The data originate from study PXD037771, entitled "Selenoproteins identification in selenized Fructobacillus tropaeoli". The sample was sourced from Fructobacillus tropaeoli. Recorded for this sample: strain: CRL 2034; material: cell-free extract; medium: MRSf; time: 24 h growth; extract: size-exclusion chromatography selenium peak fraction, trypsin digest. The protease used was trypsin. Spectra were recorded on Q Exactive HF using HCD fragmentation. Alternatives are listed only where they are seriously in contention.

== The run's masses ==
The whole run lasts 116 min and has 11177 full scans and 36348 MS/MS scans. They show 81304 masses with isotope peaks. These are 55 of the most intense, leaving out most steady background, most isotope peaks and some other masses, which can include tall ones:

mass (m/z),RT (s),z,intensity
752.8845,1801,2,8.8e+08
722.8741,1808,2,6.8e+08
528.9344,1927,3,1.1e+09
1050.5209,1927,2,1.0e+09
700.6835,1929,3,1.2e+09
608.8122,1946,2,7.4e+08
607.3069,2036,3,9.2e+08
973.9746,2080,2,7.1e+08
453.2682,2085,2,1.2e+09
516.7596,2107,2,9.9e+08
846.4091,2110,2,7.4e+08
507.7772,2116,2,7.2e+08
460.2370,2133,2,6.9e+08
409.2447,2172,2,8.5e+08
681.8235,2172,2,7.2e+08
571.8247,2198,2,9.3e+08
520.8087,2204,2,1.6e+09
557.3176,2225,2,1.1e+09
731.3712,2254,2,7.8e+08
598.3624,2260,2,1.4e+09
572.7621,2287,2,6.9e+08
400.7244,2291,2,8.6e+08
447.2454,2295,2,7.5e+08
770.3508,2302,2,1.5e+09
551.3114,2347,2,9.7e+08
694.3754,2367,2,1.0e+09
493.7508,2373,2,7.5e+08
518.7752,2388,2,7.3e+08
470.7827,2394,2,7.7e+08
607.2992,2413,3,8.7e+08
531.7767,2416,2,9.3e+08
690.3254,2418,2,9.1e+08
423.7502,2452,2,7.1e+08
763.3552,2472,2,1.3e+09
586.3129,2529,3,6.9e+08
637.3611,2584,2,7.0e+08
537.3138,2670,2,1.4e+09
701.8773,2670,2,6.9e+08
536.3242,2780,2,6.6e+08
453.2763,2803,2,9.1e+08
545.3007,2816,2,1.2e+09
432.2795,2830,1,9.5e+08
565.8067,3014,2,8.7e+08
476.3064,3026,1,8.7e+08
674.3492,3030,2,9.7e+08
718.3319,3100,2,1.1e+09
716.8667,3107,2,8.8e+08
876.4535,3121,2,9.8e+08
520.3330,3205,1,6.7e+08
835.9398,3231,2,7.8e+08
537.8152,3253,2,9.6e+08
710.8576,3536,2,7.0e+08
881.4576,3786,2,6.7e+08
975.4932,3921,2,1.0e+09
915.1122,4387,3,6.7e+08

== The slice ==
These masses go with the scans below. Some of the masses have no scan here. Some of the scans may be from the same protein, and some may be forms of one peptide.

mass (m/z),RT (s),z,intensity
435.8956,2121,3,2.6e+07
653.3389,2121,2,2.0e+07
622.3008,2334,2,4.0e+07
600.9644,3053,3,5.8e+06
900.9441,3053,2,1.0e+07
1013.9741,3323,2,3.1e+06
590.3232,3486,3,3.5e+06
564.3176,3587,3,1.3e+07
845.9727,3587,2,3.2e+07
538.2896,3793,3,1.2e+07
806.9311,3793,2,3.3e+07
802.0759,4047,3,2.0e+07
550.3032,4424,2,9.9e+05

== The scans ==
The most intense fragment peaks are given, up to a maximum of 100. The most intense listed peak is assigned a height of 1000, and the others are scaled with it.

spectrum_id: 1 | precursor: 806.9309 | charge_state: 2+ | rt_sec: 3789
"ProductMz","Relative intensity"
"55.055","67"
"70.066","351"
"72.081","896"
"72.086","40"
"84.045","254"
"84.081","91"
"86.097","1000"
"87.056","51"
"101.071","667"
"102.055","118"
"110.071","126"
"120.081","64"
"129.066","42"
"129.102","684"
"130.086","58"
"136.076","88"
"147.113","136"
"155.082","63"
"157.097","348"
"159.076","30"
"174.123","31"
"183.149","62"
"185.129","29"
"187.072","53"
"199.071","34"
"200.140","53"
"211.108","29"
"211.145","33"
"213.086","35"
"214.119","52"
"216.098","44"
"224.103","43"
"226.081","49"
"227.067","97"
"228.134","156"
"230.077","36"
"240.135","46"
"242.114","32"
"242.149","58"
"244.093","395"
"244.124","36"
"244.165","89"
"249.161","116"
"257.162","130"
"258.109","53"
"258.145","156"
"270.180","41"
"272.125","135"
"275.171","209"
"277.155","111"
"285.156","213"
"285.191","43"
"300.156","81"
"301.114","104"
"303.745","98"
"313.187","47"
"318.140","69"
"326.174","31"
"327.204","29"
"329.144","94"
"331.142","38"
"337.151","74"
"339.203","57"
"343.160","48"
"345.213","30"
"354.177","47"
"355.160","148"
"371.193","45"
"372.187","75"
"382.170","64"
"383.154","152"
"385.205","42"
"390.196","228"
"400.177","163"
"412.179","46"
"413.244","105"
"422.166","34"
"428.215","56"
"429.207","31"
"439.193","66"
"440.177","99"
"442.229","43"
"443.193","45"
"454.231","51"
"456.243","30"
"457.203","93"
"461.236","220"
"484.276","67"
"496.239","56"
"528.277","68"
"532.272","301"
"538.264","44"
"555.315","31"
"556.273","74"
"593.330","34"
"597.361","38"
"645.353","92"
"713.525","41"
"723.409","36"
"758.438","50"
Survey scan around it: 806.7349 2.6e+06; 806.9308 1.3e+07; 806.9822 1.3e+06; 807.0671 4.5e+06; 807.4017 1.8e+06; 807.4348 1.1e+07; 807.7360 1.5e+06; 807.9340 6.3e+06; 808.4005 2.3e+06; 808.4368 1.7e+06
Identified fragments: imm L/I 86.097, imm V 72.081, a2 129.102, imm Q 101.071, QD internal 244.093, b2 157.097, y5 532.272, imm Q-NH3 84.045, y3 390.196, y4 461.236, b3 285.156, y2 275.171, VQ internal 228.134, y2-NH3 258.145, b4-NH3 383.154, y1 147.113, DGV internal 272.125, a3 257.162, QDG internal 301.114, b5-NH3 440.177, b5 457.203, y6 645.353, imm K-NH3 84.081, LAD internal 300.156, y3-H2O 372.187, b6 556.273, a6 528.277, b5-H2O 439.193, b4-H2O 382.170, y1-NH3 130.086, AD internal 187.072, VQ-CO internal 200.140, AAD internal 258.109, y7 758.438, VQD internal 343.160, LAAD internal 371.193, b6-H2O 538.264, QD-CO internal 216.098, DGVL internal 385.205, GVL internal 270.180, a5 429.207, AD-CO internal 159.076, LA internal 185.129
Top candidate: GVQDGVLADLLAADQK
Certainty: high
Lower-ranked matches: nothing close
Protein: Serine--tRNA ligase (serS, A0A3F3H1T6)

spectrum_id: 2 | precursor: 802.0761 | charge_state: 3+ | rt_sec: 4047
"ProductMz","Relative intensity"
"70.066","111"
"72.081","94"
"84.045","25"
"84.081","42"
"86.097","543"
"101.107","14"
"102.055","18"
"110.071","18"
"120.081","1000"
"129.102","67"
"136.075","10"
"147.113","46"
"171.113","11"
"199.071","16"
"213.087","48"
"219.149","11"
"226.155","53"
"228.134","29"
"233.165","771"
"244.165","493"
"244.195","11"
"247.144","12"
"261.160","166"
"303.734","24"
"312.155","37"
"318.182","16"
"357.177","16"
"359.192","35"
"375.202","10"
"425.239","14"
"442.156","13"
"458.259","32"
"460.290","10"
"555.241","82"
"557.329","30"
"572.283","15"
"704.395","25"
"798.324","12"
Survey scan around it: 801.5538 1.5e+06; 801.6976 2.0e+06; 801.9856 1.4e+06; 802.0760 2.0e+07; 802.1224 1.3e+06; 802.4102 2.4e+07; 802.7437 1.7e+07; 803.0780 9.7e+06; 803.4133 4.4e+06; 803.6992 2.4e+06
Identified fragments: none
Top candidate: no peptide assigned

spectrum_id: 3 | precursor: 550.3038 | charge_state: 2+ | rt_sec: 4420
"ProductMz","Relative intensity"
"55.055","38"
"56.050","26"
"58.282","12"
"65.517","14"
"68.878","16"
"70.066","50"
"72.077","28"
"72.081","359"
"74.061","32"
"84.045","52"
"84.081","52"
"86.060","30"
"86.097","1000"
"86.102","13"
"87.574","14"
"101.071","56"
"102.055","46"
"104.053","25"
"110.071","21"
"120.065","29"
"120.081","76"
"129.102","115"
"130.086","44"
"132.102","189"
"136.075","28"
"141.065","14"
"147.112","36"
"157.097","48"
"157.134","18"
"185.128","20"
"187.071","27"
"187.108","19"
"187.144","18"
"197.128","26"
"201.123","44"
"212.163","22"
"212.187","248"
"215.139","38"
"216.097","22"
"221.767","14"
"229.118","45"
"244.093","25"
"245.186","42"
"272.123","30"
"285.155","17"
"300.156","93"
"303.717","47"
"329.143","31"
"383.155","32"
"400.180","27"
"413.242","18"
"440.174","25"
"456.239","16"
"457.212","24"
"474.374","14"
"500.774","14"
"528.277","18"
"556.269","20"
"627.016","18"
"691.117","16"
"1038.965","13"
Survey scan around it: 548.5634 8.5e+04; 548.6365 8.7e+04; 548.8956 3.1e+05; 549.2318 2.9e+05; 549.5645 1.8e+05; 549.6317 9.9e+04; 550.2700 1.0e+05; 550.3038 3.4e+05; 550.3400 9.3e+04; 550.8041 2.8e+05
Compared with scan 1, the neutral mass is about 513.25 Da lighter. Recurring here: scan 1's b2, b3 and b6. Moved by the same mass: scan 1's y6 to 132.102 (y1 here), y7 to 245.186 (y2 here).
Identified fragments: imm L/I 86.097, imm V 72.081, y1 132.102, a2 129.102, LAD internal 300.156, imm Q 101.071, imm Q-NH3 84.045, b2 157.097, DL internal 229.118, DL-CO internal 201.123, y2 245.186, b4-NH3 383.155, DGV internal 272.123, b4 400.180, AD internal 187.071, b5-NH3 440.174, QD internal 244.093, QD-CO internal 216.097, b6 556.269, LA internal 185.128, y4-H2O 413.242, LA-CO internal 157.134, a6 528.277, b3 285.155
Top candidate: GVQDGVLADLL
Certainty: fairly high
Lower-ranked matches: nothing close
Protein: Serine--tRNA ligase (serS, A0A3F3H1T6)

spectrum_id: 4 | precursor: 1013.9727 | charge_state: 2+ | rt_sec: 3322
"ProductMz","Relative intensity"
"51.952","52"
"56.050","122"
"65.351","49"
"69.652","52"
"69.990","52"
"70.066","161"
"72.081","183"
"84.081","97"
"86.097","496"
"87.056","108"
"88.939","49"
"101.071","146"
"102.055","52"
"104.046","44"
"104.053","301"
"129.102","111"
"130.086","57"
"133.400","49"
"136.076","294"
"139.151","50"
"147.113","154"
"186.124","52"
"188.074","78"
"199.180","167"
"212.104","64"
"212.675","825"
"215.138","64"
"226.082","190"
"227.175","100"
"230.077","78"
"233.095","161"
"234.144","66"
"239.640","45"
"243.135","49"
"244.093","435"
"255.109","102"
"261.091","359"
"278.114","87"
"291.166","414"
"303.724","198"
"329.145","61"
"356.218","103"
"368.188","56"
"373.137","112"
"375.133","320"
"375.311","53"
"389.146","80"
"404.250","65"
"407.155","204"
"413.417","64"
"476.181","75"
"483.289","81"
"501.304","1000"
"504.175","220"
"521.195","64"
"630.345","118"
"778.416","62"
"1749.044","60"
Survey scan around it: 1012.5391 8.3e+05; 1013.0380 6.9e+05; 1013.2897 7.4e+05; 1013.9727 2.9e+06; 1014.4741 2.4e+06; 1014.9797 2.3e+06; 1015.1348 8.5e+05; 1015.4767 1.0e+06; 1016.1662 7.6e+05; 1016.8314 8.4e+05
Identified fragments: y5 501.304, imm L/I 86.097, EN internal 244.093, y3 291.166, b2 261.091, b3 375.133, imm M 104.053, imm Y 136.076, b4 504.175, NEY internal 407.155, EN-H2O internal 226.082, imm V 72.081, imm P 70.066, a2 233.095, y1 147.113, imm Q 101.071, y6 630.345, ENE internal 373.137, y1-H2O 129.102, imm N 87.056, imm K-NH3 84.081, YN internal 278.114, y5-H2O 483.289, NEY-H2O internal 389.146, a4 476.181, y2 234.144, y4 404.250, EI-CO internal 215.138, NEYN internal 521.195, y1-NH3 130.086, imm E 102.055, EI internal 243.135
Top candidate: MENEYNVEIQFEPIGSK
Certainty: high
Lower-ranked matches: nothing close
Protein: Peptide chain release factor 3 (prfC, A0A3F3HHJ4)

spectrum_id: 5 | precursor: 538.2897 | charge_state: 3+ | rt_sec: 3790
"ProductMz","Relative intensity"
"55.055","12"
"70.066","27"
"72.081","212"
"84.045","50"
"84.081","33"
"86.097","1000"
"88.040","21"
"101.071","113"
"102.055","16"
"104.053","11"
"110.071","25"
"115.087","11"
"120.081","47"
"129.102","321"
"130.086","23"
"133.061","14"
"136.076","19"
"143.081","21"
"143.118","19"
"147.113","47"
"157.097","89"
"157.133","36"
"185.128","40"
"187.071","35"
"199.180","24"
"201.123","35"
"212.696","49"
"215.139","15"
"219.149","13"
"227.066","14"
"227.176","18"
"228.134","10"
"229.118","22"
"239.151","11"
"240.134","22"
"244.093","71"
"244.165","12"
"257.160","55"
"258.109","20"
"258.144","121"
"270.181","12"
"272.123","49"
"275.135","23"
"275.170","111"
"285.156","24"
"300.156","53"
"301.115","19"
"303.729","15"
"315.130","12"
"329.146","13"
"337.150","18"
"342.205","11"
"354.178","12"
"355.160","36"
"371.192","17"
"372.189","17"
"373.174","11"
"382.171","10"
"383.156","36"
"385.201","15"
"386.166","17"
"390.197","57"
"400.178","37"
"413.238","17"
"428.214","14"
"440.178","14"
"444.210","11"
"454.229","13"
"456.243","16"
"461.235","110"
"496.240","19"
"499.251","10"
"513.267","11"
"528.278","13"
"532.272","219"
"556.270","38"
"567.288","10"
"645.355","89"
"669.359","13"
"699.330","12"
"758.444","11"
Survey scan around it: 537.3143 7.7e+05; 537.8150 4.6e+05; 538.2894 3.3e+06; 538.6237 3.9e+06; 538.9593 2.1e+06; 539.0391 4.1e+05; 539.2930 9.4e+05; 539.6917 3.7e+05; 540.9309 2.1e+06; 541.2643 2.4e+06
The same neutral mass as scan 1, in a different charge state and at about the same time. The peaks in common include that scan's b6, y1, y2, y3, y4, y5, y6 and y7.
Identified fragments: imm L/I 86.097, a2 129.102, y5 532.272, imm V 72.081, y2-NH3 258.144, imm Q 101.071, y2 275.170, y4 461.235, y6 645.355, b2 157.097, QD internal 244.093, y3 390.197, a3 257.160, LAD internal 300.156, imm Q-NH3 84.045, DGV internal 272.123, y1 147.113, LA internal 185.128, b6 556.270, b4 400.178, LA-CO internal 157.133, b4-NH3 383.156, AD internal 187.071, DL-CO internal 201.123, imm K-NH3 84.081, LL-CO internal 199.180, b3 285.156, y1-NH3 130.086, DL internal 229.118, imm D 88.040, AA internal 143.081, AAD internal 258.109, QDG internal 301.115, LL internal 227.176, AADQ internal 386.166, LAAD internal 371.192, y3-H2O 372.189, LADL internal 413.238, b5-NH3 440.178, b7 669.359, a6 528.278, GVL internal 270.181, ADQ internal 315.130, y3-NH3 373.174, y4-NH3 444.210, DLL internal 342.205, y7 758.444, AA-CO internal 115.087, b4-H2O 382.171, VQ internal 228.134
Top candidate: GVQDGVLADLLAADQK
Certainty: high
Lower-ranked matches: nothing close
Protein: Serine--tRNA ligase (serS, A0A3F3H1T6)

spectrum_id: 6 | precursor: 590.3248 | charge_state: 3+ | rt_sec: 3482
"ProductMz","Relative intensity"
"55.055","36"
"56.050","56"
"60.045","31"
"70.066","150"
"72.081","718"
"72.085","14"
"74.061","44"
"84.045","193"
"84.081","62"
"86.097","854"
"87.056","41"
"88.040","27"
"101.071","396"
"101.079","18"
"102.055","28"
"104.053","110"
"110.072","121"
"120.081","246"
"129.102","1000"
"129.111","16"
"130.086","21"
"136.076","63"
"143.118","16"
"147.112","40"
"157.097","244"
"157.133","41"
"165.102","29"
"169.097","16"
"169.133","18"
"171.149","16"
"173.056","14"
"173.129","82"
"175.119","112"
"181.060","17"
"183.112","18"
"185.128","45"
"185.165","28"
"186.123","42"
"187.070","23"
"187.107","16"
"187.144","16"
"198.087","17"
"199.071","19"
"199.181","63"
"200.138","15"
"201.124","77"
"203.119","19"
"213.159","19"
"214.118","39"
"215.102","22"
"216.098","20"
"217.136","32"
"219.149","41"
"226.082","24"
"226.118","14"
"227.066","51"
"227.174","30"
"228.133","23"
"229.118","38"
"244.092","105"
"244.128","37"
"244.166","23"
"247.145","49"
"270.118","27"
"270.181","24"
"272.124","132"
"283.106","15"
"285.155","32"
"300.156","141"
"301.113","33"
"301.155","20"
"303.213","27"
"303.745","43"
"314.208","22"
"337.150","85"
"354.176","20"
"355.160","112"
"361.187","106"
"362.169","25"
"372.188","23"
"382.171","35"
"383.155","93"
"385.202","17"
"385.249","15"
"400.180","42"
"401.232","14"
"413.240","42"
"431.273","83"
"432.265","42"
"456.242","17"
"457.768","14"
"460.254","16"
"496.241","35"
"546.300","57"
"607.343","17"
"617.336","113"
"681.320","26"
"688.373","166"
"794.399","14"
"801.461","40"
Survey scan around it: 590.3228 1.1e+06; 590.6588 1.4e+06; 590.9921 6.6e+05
Against scan 5, the neutral mass is about 156.11 Da heavier. Recurring here: scan 5's b2, b3 and b4. Moved by the same mass: scan 5's y1 to 303.213 (y2 here), y2 to 431.273 (y3 here), y3 to 546.300 (y4 here), y4 to 617.336 (y5 here), y5 to 688.373 (y6 here).
Identified fragments: a2 129.102, imm L/I 86.097, imm V 72.081, imm Q 101.071, b2 157.097, imm Q-NH3 84.045, y6 688.373, LAD internal 300.156, DGV internal 272.124, y5 617.336, y1 175.119, QD internal 244.092, b4-NH3 383.155, y3 431.273, DL-CO internal 201.124, LL-CO internal 199.181, imm K-NH3 84.081, y4 546.300, LA internal 185.128, b4 400.180, LADL internal 413.240, LA-CO internal 157.133, y7 801.461, DL internal 229.118, b4-H2O 382.171, QDG internal 301.113, b3 285.155, LL internal 227.174, VL-CO internal 185.165, y2 303.213, imm D 88.040, GVL internal 270.181, a4 372.188, VQ internal 228.133, AD internal 187.070, QD-CO internal 216.098, VL internal 213.159, y11 2+ 607.343, imm R 129.111, VQ-CO internal 200.138, y8 2+ 457.768, DG internal 173.056, y7 2+ 401.232
Top candidate: GVQDGVLADLLAADQKR
Certainty: high
Lower-ranked matches: nothing close
Protein: Serine--tRNA ligase (serS, A0A3F3H1T6)

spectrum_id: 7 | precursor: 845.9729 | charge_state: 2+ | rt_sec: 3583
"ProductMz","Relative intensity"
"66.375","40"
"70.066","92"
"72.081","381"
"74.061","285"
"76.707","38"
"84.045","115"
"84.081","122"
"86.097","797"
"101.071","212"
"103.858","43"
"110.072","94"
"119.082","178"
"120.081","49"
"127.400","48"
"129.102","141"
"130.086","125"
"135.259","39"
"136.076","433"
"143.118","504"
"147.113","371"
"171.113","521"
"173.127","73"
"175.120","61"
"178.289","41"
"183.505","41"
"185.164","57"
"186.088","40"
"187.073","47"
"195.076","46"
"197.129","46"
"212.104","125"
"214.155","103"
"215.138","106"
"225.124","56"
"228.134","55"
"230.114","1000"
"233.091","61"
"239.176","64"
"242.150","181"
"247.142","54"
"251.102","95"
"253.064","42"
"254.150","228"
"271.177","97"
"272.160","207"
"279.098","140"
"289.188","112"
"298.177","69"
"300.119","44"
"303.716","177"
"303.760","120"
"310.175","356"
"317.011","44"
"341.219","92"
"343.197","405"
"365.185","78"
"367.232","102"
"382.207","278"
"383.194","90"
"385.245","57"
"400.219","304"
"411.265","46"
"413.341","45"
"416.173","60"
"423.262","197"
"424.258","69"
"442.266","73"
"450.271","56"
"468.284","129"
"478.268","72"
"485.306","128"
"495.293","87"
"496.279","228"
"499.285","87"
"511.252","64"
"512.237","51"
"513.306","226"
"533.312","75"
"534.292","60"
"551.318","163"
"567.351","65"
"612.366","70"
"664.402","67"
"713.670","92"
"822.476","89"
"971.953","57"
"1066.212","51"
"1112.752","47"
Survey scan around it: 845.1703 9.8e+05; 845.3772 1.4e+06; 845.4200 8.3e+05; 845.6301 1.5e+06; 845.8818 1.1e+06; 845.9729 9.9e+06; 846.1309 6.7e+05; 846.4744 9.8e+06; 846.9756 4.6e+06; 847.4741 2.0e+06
Identified fragments: TQ internal 230.114, imm L/I 86.097, b2 171.113, a2 143.118, imm Y 136.076, ITQ internal 343.197, imm V 72.081, y1 147.113, y2 310.175, b4 400.219, imm T 74.061, b4-H2O 382.207, b3-H2O 254.150, b5-NH3 496.279, b5 513.306, imm Q 101.071, b3 272.160, y3 423.262, QL internal 242.150, y4 551.318, y1-H2O 129.102, a5 485.306, y1-NH3 130.086, TQ-H2O internal 212.104, imm K-NH3 84.081, imm E-H2O 84.045, IT internal 215.138, QL-CO internal 214.155, QLV internal 341.219, b4-NH3 383.194, y7 822.476, b5-H2O 495.293, TQLV internal 442.266, b6 612.366, y5 664.402, y4-NH3 534.292, VQ internal 228.134, EG internal 187.073, IT-H2O internal 197.129
Top candidate: GITQLVQEGTIQLYK
Certainty: high
Lower-ranked matches: nothing close
Protein: Peptide chain release factor 3 (prfC, A0A3F3HHJ4)

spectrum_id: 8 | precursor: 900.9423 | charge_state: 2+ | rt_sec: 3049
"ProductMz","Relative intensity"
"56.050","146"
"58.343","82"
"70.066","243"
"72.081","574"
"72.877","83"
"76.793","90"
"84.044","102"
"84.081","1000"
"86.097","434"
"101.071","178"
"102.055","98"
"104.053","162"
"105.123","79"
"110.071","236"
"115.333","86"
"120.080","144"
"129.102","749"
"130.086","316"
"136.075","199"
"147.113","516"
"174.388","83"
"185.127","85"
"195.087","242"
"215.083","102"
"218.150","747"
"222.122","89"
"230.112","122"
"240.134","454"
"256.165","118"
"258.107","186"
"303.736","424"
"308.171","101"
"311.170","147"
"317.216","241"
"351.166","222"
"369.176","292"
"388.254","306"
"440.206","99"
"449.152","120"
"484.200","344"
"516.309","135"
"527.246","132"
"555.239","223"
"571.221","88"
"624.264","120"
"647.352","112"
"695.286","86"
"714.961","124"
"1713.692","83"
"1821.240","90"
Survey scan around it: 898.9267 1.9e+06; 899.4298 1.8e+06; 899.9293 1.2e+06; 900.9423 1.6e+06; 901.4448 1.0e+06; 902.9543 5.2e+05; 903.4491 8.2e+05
Identified fragments: imm K-NH3 84.081, y1-H2O 129.102, y2 218.150, imm V 72.081, y1 147.113, b2 240.134, imm L/I 86.097, b4 484.200, y1-NH3 130.086, y4 388.254, b3 369.176, y3 317.216, b5 555.239, b3-H2O 351.166, QE internal 258.107, imm Q 101.071, imm M 104.053, y5 516.309, a5 527.246, ASA internal 230.112, b6-H2O 624.264, AAI internal 256.165, y6 647.352, a1 84.044, b9-H2O 2+ 440.206, imm E 102.055, b2-H2O 222.122, b7-H2O 695.286, AI internal 185.127
Top candidate: [-17.0265]-QKEDASAAIQEMQAVAK
Certainty: high
Lower-ranked matches: nothing close
Protein: Serine--tRNA ligase (serS, A0A3F3H1T6)

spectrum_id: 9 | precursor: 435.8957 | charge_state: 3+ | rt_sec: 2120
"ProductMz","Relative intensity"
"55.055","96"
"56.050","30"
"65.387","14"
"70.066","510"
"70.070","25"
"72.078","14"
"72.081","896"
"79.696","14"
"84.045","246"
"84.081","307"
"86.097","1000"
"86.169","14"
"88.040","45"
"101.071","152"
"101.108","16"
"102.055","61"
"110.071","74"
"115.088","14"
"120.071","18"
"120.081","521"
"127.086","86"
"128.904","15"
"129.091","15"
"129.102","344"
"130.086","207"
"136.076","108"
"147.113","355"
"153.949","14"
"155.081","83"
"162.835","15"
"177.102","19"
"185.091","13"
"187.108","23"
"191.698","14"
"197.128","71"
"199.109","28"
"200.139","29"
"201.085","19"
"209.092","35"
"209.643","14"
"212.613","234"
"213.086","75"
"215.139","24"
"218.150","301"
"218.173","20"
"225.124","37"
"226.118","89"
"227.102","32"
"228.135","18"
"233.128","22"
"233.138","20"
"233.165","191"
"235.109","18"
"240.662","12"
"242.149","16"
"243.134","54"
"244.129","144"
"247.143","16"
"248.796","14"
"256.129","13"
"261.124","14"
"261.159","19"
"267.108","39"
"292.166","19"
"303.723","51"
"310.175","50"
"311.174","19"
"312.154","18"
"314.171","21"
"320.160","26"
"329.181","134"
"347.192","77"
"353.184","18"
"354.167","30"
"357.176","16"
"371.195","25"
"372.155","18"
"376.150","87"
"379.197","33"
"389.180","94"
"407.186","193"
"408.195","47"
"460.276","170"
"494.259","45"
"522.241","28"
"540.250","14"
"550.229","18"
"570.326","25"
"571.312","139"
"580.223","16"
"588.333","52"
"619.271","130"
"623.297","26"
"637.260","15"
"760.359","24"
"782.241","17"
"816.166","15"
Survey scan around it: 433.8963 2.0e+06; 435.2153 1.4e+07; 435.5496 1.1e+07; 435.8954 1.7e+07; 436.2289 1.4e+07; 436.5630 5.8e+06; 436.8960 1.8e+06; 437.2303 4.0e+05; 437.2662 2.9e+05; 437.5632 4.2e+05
Identified fragments: imm L/I 86.097, imm V 72.081, imm P 70.066, y1 147.113, y1-H2O 129.102, imm K-NH3 84.081, y2 218.150, imm E-H2O 84.045, y1-NH3 130.086, y4 460.276, imm Q 101.071, b2 244.129, y5-NH3 571.312, y3-H2O 329.181, b5 619.271, imm Y 136.076, b3-H2O 389.180, b2-H2O 226.118, YPD internal 376.150, y3 347.192, PD internal 213.086, imm E 102.055, LE internal 243.134, y5 588.333, a1 88.040, LE-H2O internal 225.124, a3 379.197, b2-NH3 227.102, y2-H2O 200.139, y5-H2O 570.326, QLE internal 371.195, LE-CO internal 215.139, YP-CO internal 233.128, LEA internal 314.171, EA internal 201.085, KY internal 292.166, QLE-H2O internal 353.184, VQ internal 228.135, PDV internal 312.154, imm K 101.108, QL internal 242.149, YP internal 261.124, PD-CO internal 185.091
Top candidate: DKYPDVQLEAK
Certainty: high
Lower-ranked matches: nothing close
Protein: Peptide chain release factor 3 (prfC, A0A3F3HHJ4)

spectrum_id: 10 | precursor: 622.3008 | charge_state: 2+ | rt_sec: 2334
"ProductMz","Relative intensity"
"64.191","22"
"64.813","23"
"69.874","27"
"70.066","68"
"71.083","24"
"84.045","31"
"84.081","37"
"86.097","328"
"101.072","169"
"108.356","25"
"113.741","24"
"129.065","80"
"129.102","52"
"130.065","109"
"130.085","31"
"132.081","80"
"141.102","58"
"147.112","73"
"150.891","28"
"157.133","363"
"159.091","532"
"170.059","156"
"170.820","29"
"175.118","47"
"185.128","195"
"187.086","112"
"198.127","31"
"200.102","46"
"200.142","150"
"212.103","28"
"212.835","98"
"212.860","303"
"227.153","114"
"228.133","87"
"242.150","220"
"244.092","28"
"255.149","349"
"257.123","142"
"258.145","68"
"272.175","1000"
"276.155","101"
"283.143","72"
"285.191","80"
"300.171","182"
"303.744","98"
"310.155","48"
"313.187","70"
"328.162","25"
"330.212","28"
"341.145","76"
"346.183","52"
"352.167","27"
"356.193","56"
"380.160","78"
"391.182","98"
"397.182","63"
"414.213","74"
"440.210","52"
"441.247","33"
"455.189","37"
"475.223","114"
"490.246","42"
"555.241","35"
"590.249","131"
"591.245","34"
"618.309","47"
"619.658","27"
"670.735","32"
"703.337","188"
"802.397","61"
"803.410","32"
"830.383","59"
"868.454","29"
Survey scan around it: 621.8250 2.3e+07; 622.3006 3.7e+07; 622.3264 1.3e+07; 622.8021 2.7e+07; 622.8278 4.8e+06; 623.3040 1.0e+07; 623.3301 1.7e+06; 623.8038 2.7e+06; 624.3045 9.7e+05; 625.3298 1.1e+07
Identified fragments: a2 272.175, imm W 159.091, imm L/I 86.097, b2 300.171, imm Q 101.072, y2 276.155, y3 391.182, PDQ internal 341.145, b3 414.213, y1 147.112, imm P 70.066, y2-H2O 258.145, b3-NH3 397.182, y7 830.383, y1-H2O 129.102, y5 618.309, y4 490.246, NPDQ internal 455.189, imm K-NH3 84.081, PDQVD internal 555.241, y1-NH3 130.085, imm E-H2O 84.045
Top candidate: WINPDQVDEK
Certainty: high
Lower-ranked matches: nothing close
Protein: Peptide chain release factor 3 (prfC, A0A3F3HHJ4)
Probably co-isolated: ALGAQVLDENGR, 2+, precursor 621.82. Ions: y1 175.118, b2 185.128, b3 242.150, b4 313.187, y3 346.183, b5 441.247, y4 475.223, y5 590.249, y6 703.337

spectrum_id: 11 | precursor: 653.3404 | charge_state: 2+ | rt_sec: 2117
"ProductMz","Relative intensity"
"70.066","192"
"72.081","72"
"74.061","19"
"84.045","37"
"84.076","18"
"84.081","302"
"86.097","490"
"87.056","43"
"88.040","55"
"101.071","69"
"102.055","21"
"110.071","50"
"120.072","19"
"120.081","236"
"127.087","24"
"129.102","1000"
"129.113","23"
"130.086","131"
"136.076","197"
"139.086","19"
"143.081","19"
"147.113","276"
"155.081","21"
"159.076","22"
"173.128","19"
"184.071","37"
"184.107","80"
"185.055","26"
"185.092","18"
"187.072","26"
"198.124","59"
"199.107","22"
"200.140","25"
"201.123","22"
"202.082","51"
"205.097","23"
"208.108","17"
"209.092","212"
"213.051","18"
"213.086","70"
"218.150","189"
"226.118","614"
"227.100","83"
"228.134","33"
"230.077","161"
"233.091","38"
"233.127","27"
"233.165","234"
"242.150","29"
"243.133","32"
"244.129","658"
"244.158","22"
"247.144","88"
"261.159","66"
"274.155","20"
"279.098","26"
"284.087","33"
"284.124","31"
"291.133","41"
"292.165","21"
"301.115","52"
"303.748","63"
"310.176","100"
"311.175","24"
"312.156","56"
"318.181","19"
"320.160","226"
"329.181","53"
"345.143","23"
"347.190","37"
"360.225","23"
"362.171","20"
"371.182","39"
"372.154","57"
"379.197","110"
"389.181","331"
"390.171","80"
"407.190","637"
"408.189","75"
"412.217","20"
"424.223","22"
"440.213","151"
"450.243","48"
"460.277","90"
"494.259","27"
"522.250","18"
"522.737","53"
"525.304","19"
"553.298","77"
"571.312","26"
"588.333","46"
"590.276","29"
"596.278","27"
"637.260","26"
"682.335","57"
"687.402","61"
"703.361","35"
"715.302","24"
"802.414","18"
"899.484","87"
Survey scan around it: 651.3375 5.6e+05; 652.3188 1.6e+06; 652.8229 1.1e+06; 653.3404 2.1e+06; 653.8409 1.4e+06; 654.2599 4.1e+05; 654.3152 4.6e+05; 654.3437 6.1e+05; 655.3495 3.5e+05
Same neutral mass as scan 9, at another charge and at about the same time. Recurring here: scan 9's b2, y1, y2, y3, y4 and y5.
Identified fragments: y1-H2O 129.102, b2 244.129, b3 407.190, b2-H2O 226.118, imm L/I 86.097, b3-H2O 389.181, imm K-NH3 84.081, y1 147.113, imm Y 136.076, imm P 70.066, y2 218.150, PDVQ internal 440.213, y1-NH3 130.086, a3 379.197, y4 460.277, y8 899.484, b2-NH3 227.100, b3-NH3 390.171, PDVQL internal 553.298, imm V 72.081, PD internal 213.086, imm Q 101.071, y6 687.402, PDVQLE internal 682.335, PDV internal 312.156, a1 88.040, y3-H2O 329.181, y8 2+ 450.243, y5 588.333, imm E-H2O 84.045, y3 347.190, VQ internal 228.134, LE internal 243.133, QL internal 242.150, y5-NH3 571.312, y2-H2O 200.140, y2-NH3 201.123, KY internal 292.165, imm E 102.055, PD-CO internal 185.092
Top candidate: DKYPDVQLEAK
Certainty: high
Lower-ranked matches: nothing close
Protein: Peptide chain release factor 3 (prfC, A0A3F3HHJ4)

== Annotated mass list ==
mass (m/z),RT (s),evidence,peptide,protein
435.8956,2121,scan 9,DKYPDVQLEAK,prfC
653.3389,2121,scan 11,DKYPDVQLEAK,prfC
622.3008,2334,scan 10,WINPDQVDEK,prfC
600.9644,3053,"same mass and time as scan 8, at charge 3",[-17.0265]-QKEDASAAIQEMQAVAK,serS
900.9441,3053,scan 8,[-17.0265]-QKEDASAAIQEMQAVAK,serS
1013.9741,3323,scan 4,MENEYNVEIQFEPIGSK,prfC
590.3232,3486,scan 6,GVQDGVLADLLAADQKR,serS
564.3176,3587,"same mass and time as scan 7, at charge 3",GITQLVQEGTIQLYK,prfC
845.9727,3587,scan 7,GITQLVQEGTIQLYK,prfC
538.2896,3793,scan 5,GVQDGVLADLLAADQK,serS
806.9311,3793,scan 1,GVQDGVLADLLAADQK,serS
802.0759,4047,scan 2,not assigned,-
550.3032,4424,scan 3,GVQDGVLADLL,serS

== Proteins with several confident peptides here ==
- Scans 1, 3, 5, 6 and 8: 4 peptides of Serine--tRNA ligase (serS, A0A3F3H1T6). These scans cover residues 22-38 and 65-81 of its 436 residues.
- Scans 4, 7, 9, 10 and 11: 4 peptides of Peptide chain release factor 3 (prfC, A0A3F3HHJ4). These scans cover residues 394-408, 432-448, 452-461 and 492-502 of its 503 residues.